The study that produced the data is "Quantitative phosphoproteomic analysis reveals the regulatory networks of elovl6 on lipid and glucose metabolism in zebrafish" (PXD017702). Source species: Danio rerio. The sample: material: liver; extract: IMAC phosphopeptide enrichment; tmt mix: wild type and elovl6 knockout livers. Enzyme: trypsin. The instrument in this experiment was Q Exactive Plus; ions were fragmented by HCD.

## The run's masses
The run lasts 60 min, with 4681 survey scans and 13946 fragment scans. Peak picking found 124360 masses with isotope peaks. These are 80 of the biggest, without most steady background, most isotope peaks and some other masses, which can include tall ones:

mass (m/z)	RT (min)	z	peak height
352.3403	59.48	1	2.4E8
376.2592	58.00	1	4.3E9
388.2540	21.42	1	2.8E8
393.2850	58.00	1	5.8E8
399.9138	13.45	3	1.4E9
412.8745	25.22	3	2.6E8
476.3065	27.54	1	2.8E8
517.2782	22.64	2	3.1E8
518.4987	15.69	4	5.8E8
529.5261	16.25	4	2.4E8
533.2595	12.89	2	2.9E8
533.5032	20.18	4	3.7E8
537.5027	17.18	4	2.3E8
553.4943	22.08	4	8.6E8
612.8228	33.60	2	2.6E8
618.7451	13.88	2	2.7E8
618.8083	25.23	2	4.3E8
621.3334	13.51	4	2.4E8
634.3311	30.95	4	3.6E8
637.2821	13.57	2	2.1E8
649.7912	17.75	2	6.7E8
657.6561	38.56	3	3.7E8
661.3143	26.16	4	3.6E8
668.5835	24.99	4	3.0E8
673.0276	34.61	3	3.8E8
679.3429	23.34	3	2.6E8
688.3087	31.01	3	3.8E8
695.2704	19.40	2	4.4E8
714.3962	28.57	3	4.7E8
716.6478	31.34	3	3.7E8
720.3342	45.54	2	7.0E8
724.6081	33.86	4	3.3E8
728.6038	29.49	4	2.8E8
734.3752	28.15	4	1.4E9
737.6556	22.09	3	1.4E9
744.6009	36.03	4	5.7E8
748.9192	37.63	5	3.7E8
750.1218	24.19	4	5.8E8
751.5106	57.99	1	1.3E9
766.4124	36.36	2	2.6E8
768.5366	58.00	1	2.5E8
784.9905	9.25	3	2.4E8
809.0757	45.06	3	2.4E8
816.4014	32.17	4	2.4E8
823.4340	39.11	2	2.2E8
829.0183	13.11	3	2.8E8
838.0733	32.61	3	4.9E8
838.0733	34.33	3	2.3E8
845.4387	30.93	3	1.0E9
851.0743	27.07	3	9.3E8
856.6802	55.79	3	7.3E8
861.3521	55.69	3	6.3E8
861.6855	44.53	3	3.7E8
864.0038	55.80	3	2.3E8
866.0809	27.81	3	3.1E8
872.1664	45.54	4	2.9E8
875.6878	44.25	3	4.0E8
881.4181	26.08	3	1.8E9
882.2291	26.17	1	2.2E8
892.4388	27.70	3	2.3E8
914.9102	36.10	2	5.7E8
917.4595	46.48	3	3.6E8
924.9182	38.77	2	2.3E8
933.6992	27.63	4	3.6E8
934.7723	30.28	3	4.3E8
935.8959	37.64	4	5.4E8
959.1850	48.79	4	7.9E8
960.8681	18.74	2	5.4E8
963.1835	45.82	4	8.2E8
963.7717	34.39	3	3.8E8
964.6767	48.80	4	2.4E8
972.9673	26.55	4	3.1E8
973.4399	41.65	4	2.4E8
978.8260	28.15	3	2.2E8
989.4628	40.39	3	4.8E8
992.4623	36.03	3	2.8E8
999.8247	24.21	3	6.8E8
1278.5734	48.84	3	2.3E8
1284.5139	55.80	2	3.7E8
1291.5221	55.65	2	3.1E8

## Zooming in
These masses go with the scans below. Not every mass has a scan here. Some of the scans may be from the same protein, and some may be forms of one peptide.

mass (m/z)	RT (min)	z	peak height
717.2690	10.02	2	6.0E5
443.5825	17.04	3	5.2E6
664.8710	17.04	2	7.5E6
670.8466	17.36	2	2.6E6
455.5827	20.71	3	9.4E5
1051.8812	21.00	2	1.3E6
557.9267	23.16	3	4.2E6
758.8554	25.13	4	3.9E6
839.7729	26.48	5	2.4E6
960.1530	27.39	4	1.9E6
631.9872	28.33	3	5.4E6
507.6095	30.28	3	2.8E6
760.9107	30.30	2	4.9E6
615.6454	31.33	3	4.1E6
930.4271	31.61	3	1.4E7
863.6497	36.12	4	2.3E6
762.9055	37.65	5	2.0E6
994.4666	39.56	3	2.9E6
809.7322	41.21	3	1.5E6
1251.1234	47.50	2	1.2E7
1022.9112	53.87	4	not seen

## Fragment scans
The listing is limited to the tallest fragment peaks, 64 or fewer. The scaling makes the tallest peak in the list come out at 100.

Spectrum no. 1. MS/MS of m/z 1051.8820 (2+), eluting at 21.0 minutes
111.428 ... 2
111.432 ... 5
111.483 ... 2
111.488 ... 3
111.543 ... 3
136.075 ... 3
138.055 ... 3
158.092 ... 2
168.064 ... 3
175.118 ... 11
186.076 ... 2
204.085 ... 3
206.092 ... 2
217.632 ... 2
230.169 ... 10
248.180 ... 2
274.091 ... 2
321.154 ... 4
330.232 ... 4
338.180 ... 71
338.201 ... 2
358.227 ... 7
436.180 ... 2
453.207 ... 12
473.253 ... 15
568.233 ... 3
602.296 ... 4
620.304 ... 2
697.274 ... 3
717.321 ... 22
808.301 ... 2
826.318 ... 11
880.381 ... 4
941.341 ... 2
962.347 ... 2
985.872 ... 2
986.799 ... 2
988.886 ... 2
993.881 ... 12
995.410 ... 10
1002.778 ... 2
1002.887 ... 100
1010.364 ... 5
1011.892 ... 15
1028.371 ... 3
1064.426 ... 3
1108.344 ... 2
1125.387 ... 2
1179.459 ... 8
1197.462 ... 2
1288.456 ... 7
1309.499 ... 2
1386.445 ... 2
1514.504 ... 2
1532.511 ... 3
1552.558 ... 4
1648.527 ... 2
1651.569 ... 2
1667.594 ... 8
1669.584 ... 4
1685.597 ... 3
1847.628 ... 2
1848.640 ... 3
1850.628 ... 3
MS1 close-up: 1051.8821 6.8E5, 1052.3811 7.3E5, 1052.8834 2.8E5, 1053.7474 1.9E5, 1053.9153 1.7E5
Peak identities:
136.08,Imm-Y
158.09,y1-NH3
175.12,y1
230.17,tag ion
321.15,y2-NH3
330.23,a1
338.18,y2
358.23,b1
436.18,y3-NH3
453.21,y3
473.25,b2
568.23,y4
602.30,b3
697.27,y5
717.32,b4
808.30,y6-H2O
826.32,y6
880.38,b5
941.34,y7
995.41,b6
1002.89,precursor-H3PO4^2+
1010.36,y8-H3PO4
1064.43,b7-H3PO4
1108.34,y8
1125.39,y9-H3PO4
1179.46,b8-H3PO4
1288.46,y10-H3PO4
1532.51,y12-H3PO4
1552.56,b11-H3PO4
1667.59,b12-H3PO4
Putative peptide: [TMT6plex]-QDEDYDS[Phospho]DEEDDYR (confidence 0.99)

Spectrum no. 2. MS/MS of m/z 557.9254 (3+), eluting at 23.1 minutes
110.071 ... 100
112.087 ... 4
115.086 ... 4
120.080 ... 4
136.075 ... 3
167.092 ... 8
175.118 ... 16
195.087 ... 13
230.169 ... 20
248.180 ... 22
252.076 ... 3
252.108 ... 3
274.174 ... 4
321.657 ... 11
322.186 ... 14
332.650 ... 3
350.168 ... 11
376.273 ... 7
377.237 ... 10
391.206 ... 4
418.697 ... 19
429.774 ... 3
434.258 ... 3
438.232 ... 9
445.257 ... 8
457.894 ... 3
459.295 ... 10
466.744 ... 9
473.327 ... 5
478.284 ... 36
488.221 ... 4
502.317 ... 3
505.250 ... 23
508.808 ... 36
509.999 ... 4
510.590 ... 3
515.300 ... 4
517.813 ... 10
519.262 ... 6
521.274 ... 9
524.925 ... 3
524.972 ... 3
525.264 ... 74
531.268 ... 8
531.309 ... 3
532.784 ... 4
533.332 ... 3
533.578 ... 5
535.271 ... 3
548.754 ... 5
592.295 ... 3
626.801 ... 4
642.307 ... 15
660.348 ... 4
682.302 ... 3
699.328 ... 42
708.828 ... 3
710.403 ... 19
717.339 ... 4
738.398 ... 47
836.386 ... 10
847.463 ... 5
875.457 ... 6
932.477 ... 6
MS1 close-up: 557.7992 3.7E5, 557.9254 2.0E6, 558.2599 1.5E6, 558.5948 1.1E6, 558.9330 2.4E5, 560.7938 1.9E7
Peak identities:
110.07,Imm-H
112.09,Imm-R-NH3
120.08,Imm-F
136.08,Imm-Y
167.09,HG-CO internal
175.12,y1
195.09,HG internal
230.17,tag ion
252.11,HN internal
321.66,y5-H3PO4^2+
322.19,y2
350.17,y6-H3PO4^2+
377.24,b1
391.21,y3-H3PO4
418.70,y7-H3PO4^2+
438.23,b5^2+
466.74,b6^2+
478.28,b2
505.25,y4-H3PO4
525.26,precursor-H3PO4^3+
535.27,b7^2+
548.75,y9-H3PO4^2+
592.30,b8^2+
626.80,b9-H3PO4^2+
642.31,y5-H3PO4
699.33,y6-H3PO4
710.40,a4
738.40,b4
836.39,y7-H3PO4
847.46,a5
875.46,b5
932.48,b6
Putative peptide: [TMT6plex]-FTPYHGHNS[Phospho]FR (confidence 0.99)

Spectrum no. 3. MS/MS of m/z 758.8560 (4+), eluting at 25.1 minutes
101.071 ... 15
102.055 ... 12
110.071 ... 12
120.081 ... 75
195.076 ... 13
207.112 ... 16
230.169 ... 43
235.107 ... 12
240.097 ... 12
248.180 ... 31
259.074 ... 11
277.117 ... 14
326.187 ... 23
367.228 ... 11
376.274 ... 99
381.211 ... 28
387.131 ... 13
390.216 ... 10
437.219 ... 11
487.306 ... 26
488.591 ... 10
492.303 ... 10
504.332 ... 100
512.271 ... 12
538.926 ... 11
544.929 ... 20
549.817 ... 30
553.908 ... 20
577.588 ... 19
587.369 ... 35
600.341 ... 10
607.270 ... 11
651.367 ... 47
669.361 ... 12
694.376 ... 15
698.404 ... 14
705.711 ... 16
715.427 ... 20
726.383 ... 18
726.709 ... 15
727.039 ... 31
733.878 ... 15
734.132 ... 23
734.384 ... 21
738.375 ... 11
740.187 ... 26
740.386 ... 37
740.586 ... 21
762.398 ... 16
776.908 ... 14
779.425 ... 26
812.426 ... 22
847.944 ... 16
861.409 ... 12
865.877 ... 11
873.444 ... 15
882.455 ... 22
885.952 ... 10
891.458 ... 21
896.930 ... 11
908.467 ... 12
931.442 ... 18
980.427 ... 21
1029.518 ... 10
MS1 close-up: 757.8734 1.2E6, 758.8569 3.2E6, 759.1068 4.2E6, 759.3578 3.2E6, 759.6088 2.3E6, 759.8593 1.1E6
Peak identities: nothing assigned
Putative peptide: unassigned

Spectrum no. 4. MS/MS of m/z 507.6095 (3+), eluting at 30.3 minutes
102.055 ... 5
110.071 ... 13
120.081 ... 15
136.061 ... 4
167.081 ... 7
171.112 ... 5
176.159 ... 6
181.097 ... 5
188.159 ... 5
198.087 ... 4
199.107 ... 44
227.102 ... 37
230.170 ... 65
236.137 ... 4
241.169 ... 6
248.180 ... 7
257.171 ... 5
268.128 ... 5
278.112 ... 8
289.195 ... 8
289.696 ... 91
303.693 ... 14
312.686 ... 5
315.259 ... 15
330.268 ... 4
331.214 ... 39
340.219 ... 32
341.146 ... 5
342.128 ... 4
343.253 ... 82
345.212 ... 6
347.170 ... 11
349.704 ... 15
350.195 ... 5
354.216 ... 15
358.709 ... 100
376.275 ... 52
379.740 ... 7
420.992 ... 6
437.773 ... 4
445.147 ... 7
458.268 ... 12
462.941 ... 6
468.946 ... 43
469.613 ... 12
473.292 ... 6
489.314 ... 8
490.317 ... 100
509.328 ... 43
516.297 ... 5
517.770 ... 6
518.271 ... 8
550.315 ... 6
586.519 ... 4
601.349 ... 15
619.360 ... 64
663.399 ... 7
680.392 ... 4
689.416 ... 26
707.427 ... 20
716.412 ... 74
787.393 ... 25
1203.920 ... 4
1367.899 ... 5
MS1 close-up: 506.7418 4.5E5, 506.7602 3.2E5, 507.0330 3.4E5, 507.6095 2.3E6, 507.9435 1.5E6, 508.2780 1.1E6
Peak identities:
102.06,Imm-E
171.11,PT-CO internal
181.10,PT-H2O internal
199.11,PT internal
227.10,PE internal
230.17,tag ion
315.26,a1
341.15,PEN internal
343.25,b1
349.70,y4-H2O^2+
350.20,y4-NH3^2+
358.71,y4^2+
376.28,y1
473.29,y2-NH3
490.32,y2
509.33,b3-H3PO4
601.35,y3-H2O
619.36,y3
707.43,b5-H3PO4
716.41,y4
787.39,b5-H2O
Putative peptide: [TMT6plex]-LPS[Phospho]PTPENK[TMT6plex] (confidence 0.98)

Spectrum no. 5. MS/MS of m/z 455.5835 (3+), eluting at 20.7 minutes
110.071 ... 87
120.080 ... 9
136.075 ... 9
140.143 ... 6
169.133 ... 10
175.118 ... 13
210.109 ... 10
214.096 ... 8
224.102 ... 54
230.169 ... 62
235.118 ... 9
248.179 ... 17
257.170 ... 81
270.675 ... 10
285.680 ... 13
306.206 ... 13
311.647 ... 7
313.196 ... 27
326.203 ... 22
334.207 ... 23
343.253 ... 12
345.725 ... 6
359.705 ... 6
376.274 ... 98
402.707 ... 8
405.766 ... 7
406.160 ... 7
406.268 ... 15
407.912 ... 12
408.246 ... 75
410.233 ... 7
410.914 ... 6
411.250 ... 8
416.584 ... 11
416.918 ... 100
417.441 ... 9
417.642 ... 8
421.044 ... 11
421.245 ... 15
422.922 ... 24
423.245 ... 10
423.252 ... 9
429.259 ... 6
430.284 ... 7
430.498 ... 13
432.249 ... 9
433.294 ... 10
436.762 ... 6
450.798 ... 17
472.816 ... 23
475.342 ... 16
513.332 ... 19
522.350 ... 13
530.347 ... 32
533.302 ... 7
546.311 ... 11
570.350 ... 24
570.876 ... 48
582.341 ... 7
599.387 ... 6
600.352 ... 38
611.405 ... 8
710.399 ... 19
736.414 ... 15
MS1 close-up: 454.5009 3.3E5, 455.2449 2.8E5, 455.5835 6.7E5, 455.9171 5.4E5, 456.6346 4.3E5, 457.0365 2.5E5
Peak identities:
110.07,Imm-H
230.17,tag ion
257.17,y2^2+
285.68,y3^2+
334.21,y4^2+
343.25,b1
376.27,y1
422.92,precursor-H3PO4^3+
430.28,b2
513.33,y2
570.35,y3
600.35,b4-H3PO4
Putative peptide: [TMT6plex]-LSTS[Phospho]PGHK[TMT6plex] (confidence 0.55); or [TMT6plex]-LST[Phospho]SPGHK[TMT6plex] (confidence 0.20)

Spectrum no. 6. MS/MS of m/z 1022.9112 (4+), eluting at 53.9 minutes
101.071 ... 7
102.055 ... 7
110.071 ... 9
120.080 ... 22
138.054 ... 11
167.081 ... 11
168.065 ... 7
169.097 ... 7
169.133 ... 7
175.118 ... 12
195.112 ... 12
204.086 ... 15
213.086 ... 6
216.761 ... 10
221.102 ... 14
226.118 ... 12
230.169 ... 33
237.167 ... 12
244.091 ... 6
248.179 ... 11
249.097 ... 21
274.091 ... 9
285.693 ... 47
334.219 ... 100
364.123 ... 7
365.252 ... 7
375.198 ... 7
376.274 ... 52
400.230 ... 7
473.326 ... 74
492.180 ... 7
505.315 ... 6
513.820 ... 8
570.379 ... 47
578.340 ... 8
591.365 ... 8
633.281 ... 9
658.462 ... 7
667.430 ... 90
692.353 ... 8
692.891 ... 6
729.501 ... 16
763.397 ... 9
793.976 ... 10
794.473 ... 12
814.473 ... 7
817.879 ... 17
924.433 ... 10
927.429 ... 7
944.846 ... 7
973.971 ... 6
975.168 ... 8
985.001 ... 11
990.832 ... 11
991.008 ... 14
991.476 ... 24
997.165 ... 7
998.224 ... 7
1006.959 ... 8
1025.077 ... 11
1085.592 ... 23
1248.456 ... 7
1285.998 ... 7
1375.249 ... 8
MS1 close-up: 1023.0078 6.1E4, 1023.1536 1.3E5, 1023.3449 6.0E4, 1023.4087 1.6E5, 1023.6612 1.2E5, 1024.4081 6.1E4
Peak identities:
102.06,Imm-E
169.10,AP internal
195.11,PP internal
230.17,tag ion
237.17,y2^2+
285.69,y3^2+
334.22,y4^2+
365.25,b3^2+
376.27,y1
473.33,y2
513.82,b6^2+
570.38,y3
578.34,b7^2+
658.46,b2
667.43,y4
729.50,b3
Putative peptide: [TMT6plex]-K[TMT6plex]AAPAEES[Phospho]S[Phospho]EEDDDDDDDDES[Phospho]EEEAPPPK[TMT6plex] (confidence 0.65)

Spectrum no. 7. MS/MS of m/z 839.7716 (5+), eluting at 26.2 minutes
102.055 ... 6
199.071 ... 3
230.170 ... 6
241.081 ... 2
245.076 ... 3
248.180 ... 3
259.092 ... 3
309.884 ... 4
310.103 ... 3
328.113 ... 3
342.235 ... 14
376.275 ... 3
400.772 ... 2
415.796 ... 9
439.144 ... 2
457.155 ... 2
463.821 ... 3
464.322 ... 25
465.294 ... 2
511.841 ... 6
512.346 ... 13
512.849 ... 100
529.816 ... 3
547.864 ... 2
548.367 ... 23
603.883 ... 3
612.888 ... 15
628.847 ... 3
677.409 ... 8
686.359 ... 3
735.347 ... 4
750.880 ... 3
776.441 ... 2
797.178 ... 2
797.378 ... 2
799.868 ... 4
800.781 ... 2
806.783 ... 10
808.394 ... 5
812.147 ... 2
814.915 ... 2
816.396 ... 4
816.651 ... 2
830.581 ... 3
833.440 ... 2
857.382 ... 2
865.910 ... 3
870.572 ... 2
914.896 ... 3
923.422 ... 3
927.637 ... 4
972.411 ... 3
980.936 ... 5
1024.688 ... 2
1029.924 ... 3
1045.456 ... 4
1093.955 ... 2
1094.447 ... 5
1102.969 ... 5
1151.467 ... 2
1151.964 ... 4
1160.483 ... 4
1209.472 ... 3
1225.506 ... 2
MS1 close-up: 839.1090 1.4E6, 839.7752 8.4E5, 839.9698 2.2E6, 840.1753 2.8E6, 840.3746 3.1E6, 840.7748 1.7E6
Peak identities:
102.06,Imm-E
230.17,tag ion
241.08,EE-H2O internal
245.08,ED internal
259.09,EE internal
309.88,y4^3+
342.24,y5^3+
376.28,y1
400.77,b4^2+
415.80,y3^2+
464.32,y4^2+
512.85,y5^2+
548.37,y6^2+
603.88,y7-H2O^2+
612.89,y7^2+
677.41,y8^2+
776.44,y10-H3PO4^2+
830.58,y3
927.64,y4
1024.69,y5
1093.96,b15^2+
1094.45,b15^2+ M+1
1151.47,b16^2+
1151.96,b16^2+ M+1
Putative peptide: [TMT6plex]-AAAK[TMT6plex]QES[Phospho]EDEDDDDEDDES[Phospho]EEEAPPPK[TMT6plex]K[TMT6plex] (confidence 0.90)

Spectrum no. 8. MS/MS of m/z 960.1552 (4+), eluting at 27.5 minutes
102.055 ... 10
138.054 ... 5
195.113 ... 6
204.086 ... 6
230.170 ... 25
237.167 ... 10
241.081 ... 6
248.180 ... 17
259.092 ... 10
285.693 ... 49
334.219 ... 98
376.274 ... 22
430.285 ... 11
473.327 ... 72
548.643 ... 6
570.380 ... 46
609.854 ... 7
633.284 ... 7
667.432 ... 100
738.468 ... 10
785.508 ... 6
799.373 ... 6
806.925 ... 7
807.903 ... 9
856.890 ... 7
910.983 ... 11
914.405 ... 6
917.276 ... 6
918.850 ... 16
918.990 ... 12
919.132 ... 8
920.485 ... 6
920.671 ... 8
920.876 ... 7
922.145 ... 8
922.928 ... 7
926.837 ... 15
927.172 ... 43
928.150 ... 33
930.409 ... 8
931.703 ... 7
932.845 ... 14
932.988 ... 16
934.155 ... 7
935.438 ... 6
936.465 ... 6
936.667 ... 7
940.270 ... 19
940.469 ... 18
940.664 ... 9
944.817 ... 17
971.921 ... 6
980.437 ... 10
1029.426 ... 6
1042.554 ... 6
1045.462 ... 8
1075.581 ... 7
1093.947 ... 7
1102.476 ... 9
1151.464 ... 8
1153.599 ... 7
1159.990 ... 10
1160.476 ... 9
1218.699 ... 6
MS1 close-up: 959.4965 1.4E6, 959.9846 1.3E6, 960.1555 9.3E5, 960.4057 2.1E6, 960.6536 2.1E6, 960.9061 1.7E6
Compared with scan 7, the neutral mass is about 357.23 Da lighter. Shared peaks include that scan's b15^2+, b16^2+ and y1.
Peak identities:
102.06,Imm-E
195.11,PP internal
230.17,tag ion
237.17,y2^2+
241.08,EE-H2O internal
259.09,EE internal
285.69,y3^2+
334.22,y4^2+
376.27,y1
473.33,y2
570.38,y3
667.43,y4
738.47,y5
799.37,b10^2+
807.90,b11-H3PO4^2+
856.89,b11^2+
914.41,b12^2+
922.93,b13-H3PO4^2+
971.92,b13^2+
980.44,b14-H3PO4^2+
1029.43,b14^2+
1093.95,b15^2+
1102.48,b16-H3PO4^2+
1151.46,b16^2+
1159.99,b17-H3PO4^2+
Putative peptide: [TMT6plex]-AAAK[TMT6plex]QES[Phospho]EDEDDDDEDDES[Phospho]EEEAPPPK[TMT6plex] (confidence 0.99)

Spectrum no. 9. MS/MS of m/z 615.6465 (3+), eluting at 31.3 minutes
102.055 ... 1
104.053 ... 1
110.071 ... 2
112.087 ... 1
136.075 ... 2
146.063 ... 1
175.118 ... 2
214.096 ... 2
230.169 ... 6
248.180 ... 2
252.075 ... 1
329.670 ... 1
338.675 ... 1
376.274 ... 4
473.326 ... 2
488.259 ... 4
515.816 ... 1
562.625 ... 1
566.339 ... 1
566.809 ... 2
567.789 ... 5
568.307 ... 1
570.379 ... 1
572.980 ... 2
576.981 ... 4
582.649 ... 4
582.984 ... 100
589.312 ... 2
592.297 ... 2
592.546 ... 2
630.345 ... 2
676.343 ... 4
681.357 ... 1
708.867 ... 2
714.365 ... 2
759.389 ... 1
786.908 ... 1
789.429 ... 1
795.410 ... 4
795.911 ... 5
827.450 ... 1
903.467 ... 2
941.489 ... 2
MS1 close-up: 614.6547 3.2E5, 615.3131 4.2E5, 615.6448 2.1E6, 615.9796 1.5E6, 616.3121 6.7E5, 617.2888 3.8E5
Peak identities:
112.09,Imm-R-NH3
175.12,y1
230.17,tag ion
488.26,y4-H3PO4
582.98,precursor-H3PO4^3+
589.31,b4
630.35,b10^2+
676.34,b5
708.87,y13-H3PO4^2+
786.91,b13-H3PO4^2+
789.43,b6
903.47,b7
Putative peptide: [TMT6plex]-TGSNSLNLSRPFS[Phospho]R (confidence 0.95)

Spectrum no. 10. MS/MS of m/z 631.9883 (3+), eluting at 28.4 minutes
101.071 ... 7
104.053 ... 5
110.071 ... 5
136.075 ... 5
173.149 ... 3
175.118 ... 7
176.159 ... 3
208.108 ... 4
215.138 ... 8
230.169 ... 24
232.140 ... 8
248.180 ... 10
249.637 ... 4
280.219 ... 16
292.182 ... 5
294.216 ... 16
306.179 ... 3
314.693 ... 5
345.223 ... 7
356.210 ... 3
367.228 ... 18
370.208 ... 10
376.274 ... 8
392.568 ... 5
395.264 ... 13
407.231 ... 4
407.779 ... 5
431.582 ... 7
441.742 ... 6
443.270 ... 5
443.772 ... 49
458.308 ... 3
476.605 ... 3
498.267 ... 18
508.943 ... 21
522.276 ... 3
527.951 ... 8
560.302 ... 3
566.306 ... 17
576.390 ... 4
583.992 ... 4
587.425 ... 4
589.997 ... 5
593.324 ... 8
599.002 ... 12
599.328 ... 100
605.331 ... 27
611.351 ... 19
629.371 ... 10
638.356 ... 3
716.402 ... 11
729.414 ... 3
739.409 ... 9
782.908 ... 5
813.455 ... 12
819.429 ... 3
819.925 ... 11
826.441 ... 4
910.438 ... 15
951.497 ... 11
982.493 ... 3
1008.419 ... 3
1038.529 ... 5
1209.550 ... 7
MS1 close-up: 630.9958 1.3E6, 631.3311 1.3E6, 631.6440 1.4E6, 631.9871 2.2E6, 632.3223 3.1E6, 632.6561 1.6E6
Peak identities:
101.07,Imm-Q
104.05,Imm-M
110.07,Imm-H
175.12,y1
230.17,tag ion
232.14,y2
249.64,b2^2+
306.18,b3^2+
345.22,y3
367.23,b1
370.21,b4^2+
407.23,y8^2+
441.74,y9-H3PO4^2+
458.31,y4
498.27,b2
611.35,b3
629.37,y6
716.40,y7
739.41,b4
813.46,y8
826.44,b5
982.49,b7-H3PO4
Putative peptide: [TMT6plex]-HMLQSSS[Phospho]PSGNIIGR at M+1 (confidence 0.80); or [TMT6plex]-HMLQSS[Phospho]SPSGNIIGR at M+1 (confidence 0.05)

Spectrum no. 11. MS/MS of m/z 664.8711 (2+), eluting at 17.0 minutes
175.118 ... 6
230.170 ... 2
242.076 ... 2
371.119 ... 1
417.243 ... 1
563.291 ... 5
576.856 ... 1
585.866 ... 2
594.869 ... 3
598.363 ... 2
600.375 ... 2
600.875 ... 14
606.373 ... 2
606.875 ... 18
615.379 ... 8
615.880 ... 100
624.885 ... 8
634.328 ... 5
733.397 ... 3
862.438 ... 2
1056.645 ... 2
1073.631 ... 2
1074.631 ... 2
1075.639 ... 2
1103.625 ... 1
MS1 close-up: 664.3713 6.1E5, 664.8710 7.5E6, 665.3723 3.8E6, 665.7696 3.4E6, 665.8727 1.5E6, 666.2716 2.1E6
Peak identities: nothing assigned
Putative peptide: not identified

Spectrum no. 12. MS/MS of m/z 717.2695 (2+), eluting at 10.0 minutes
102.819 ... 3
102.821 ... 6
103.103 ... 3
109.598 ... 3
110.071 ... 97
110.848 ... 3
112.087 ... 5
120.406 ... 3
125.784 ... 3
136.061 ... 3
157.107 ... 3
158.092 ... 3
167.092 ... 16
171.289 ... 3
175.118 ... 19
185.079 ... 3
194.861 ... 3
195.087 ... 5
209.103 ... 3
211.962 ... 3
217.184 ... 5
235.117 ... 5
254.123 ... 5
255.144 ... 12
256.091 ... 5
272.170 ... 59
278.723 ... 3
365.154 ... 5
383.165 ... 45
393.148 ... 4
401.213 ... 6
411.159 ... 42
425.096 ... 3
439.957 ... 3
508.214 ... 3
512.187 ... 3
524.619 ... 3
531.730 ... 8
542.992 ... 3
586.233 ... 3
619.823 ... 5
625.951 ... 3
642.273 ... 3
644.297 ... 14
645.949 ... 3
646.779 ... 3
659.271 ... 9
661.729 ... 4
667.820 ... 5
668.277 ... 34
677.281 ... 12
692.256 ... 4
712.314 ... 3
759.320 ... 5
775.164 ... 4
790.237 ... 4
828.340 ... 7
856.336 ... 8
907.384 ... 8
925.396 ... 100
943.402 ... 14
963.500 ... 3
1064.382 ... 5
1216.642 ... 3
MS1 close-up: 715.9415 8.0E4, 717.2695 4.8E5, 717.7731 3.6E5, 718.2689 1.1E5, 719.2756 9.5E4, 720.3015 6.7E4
Peak identities:
110.07,Imm-H
112.09,Imm-R-NH3
157.11,y1-H2O
158.09,y1-NH3
167.09,GH-CO internal
175.12,y1
195.09,GH internal
235.12,HP internal
255.14,y2-NH3
256.09,b3-H2O
272.17,y2
383.17,a4
393.15,b4-H2O
401.21,y3
411.16,b4
508.21,b5
512.19,y8^2+
531.73,y9-H3PO4^2+
644.30,y5
668.28,precursor-H3PO4^2+
692.26,b7-H3PO4
759.32,y6
790.24,b7
828.34,y7-H3PO4
925.40,y8-H3PO4
1064.38,b10-H3PO4
Putative peptide: [Acetyl]-SSGHPS[Phospho]DNEEPR (confidence 0.99)

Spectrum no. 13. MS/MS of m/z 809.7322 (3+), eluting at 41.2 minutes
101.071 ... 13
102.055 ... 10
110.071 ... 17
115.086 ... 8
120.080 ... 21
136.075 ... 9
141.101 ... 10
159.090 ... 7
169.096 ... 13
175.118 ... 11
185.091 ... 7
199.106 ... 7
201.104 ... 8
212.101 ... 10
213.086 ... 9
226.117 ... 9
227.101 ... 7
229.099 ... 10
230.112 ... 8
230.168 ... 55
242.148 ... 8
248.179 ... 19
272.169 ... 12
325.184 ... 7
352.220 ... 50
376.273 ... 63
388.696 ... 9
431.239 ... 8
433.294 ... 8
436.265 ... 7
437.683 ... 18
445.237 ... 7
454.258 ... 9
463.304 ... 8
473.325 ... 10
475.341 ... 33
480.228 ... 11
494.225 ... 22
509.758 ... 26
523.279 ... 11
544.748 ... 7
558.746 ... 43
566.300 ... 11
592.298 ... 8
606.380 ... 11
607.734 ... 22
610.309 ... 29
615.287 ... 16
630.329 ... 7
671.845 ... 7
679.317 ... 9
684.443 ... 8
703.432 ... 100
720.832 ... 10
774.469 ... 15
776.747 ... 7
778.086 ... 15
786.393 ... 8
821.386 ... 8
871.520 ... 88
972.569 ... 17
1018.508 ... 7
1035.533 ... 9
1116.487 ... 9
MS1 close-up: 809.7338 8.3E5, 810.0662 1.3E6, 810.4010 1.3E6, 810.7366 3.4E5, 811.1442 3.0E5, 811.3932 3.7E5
Peak identities:
101.07,Imm-Q
102.06,Imm-E
110.07,Imm-H
141.10,PA-CO internal
169.10,PA internal
199.11,TP internal
201.10,PM-CO internal
212.10,QT-H2O internal
229.10,PM internal
230.11,QT internal
230.17,tag ion
242.15,LQ internal
352.22,y4^2+
376.27,y1
436.27,y6^2+
437.68,b6-H3PO4^2+
454.26,b2
475.34,y2
494.23,b7-H3PO4^2+
523.28,b3-H2O
558.75,b8-H3PO4^2+
606.38,y3
607.73,b8^2+
610.31,b4-H3PO4
615.29,b9-H3PO4^2+
679.32,b10-H3PO4^2+
703.43,y4
774.47,y5
871.52,y6
972.57,y7
1116.49,b8-H3PO4
Putative peptide: [TMT6plex]-SHSS[Phospho]PS[Phospho]LELQTPAPMVK[TMT6plex] (confidence 0.60); or [TMT6plex]-SHS[Phospho]SPS[Phospho]LELQTPAPMVK[TMT6plex] (confidence 0.35)

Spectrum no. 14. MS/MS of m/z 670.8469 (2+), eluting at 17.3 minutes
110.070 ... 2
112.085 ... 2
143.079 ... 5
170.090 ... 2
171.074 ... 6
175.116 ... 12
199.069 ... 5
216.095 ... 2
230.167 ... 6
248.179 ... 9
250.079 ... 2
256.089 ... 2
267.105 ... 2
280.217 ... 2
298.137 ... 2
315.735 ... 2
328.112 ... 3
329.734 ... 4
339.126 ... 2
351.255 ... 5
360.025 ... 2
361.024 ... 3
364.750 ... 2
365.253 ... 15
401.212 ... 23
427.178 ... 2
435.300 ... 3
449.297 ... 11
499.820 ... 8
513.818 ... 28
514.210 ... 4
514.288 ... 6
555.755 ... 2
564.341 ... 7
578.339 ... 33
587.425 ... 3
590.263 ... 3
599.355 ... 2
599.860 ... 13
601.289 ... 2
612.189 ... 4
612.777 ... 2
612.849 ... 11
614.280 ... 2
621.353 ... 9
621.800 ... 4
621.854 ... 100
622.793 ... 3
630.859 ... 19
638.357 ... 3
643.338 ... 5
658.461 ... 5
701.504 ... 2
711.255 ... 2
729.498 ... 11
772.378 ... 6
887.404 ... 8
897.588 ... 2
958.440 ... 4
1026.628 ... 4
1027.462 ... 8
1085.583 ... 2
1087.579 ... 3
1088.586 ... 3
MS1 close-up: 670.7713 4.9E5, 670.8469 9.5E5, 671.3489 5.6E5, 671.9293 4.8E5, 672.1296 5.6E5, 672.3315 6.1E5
Peak identities:
143.08,AA internal
230.17,tag ion
298.14,PAE internal
427.18,PAEE internal
449.30,b5^2+
513.82,b6^2+
514.21,y5-H3PO4
578.34,b7^2+
587.43,b1
612.19,y5
621.85,precursor-H3PO4^2+
658.46,b2
701.50,a3
729.50,b3
897.59,b5
1026.63,b6
Putative peptide: [TMT6plex]-K[TMT6plex]AAPAEES[Phospho] (confidence 0.99)

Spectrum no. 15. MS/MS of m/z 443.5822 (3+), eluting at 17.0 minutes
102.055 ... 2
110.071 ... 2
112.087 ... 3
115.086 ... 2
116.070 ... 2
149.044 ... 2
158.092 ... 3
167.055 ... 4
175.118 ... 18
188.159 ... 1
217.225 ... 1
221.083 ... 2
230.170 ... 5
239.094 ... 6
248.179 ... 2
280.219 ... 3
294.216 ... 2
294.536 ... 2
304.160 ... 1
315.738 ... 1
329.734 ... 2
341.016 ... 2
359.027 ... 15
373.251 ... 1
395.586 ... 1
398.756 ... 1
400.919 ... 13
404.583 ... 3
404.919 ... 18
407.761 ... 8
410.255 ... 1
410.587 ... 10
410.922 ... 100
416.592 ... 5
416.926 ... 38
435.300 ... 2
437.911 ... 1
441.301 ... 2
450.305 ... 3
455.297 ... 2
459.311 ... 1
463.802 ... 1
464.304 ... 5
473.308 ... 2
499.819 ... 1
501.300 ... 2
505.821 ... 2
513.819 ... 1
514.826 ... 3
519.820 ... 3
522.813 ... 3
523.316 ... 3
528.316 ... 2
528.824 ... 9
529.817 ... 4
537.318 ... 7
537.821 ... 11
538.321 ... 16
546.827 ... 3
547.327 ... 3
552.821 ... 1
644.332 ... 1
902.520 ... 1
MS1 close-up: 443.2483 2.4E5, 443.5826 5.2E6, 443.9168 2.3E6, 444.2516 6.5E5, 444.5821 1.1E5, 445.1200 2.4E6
Peak identities:
102.06,Imm-E
112.09,Imm-R-NH3
158.09,y1-NH3
175.12,y1
230.17,tag ion
294.22,b1^2+
304.16,y2
329.73,b2^2+
373.25,b3^2+
407.76,b4-H3PO4^2+
410.92,precursor-H3PO4^3+
464.30,b5-H3PO4^2+
528.82,b6-H3PO4^2+
644.33,y6-H3PO4
Putative peptide: [TMT6plex]-K[TMT6plex]ASS[Phospho]LER (confidence 0.75); or [TMT6plex]-K[TMT6plex]AS[Phospho]SLER (confidence 0.05)

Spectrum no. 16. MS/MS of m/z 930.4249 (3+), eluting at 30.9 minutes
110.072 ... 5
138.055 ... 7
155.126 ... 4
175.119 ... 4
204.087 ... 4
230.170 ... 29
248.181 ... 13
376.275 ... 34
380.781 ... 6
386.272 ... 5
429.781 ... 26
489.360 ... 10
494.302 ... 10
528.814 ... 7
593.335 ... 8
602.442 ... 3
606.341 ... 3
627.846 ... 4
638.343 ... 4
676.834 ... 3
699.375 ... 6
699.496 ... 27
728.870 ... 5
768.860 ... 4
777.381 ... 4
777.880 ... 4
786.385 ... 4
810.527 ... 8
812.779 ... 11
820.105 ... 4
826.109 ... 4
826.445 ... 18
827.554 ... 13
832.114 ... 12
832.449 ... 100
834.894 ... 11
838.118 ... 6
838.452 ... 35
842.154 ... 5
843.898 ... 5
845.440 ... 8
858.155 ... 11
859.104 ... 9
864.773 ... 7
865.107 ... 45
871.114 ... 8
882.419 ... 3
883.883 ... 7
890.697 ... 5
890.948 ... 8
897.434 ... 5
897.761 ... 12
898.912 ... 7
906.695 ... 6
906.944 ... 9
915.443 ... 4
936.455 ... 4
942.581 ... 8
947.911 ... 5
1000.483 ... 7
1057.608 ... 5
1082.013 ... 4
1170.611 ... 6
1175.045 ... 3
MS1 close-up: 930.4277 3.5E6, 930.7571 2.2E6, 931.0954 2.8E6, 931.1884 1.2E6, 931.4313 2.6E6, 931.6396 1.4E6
Peak identities:
230.17,tag ion
376.28,y1
386.27,b1
429.78,b3^2+
489.36,y2
494.30,b4^2+
528.81,b5-H3PO4^2+
593.34,b6-H3PO4^2+
602.44,y3
676.83,b7-H3PO4^2+
699.50,y4
810.53,y5-NH3
827.55,y5
897.76,precursor-H3PO4^3+
942.58,y6
1057.61,y7
Putative peptide: [TMT6plex]-RK[TMT6plex]DES[Phospho]ES[Phospho]S[Phospho]DDDQPLIK[TMT6plex] (confidence 0.99)

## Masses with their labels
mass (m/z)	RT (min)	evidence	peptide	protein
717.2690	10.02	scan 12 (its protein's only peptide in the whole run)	[Acetyl]-SSGHPS[Phospho]DNEEPR	dcaf10 (rests on one peptide)
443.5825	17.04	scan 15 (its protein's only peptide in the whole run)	[TMT6plex]-K[TMT6plex]ASS[Phospho]LER (site uncertain)	robo2 (rests on one peptide)
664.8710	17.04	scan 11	unknown	-
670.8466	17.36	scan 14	[TMT6plex]-K[TMT6plex]AAPAEES[Phospho]	ncl
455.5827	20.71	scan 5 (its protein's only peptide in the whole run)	[TMT6plex]-LSTS[Phospho]PGHK[TMT6plex] (uncertain)	wizb, if the peptide is right (rests on one peptide)
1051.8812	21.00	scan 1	[TMT6plex]-QDEDYDS[Phospho]DEEDDYR	mrpl46
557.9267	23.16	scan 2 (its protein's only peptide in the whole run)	[TMT6plex]-FTPYHGHNS[Phospho]FR	trmt11 (rests on one peptide)
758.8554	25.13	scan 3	unknown	-
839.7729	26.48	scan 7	[TMT6plex]-AAAK[TMT6plex]QES[Phospho]EDEDDDDEDDES[Phospho]EEEAPPPK[TMT6plex]K[TMT6plex]	ncl
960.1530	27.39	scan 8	[TMT6plex]-AAAK[TMT6plex]QES[Phospho]EDEDDDDEDDES[Phospho]EEEAPPPK[TMT6plex]	ncl
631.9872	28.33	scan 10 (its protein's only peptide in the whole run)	[TMT6plex]-HMLQSSS[Phospho]PSGNIIGR at M+1 (site uncertain)	wizb (rests on one peptide)
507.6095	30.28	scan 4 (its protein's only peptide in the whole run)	[TMT6plex]-LPS[Phospho]PTPENK[TMT6plex]	dab2ipb (rests on one peptide)
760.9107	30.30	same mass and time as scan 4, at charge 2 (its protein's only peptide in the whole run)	[TMT6plex]-LPS[Phospho]PTPENK[TMT6plex]	dab2ipb (rests on one peptide)
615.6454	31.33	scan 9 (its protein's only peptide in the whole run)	[TMT6plex]-TGSNSLNLSRPFS[Phospho]R	larp4aa (rests on one peptide)
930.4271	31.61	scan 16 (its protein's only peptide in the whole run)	[TMT6plex]-RK[TMT6plex]DES[Phospho]ES[Phospho]S[Phospho]DDDQPLIK[TMT6plex]	dek (rests on one peptide)
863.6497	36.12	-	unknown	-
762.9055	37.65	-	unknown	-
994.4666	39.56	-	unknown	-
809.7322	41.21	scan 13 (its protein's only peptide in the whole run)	[TMT6plex]-SHSS[Phospho]PS[Phospho]LELQTPAPMVK[TMT6plex] (site uncertain)	PH and SEC7 domain-containing protein 1 isoform X1 (A0AC58JMW8) (rests on one peptide)
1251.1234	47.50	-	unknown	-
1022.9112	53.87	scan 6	[TMT6plex]-K[TMT6plex]AAPAEES[Phospho]S[Phospho]EEDDDDDDDDES[Phospho]EEEAPPPK[TMT6plex] (uncertain)	ncl, if the peptide is right

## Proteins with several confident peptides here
- Scans 7, 8 and 14: 3 peptides of Nucleolin (ncl, B8JLQ3). These scans cover residues 64-91 and 105-112 of its 704 residues. Scan 6 may belong here too.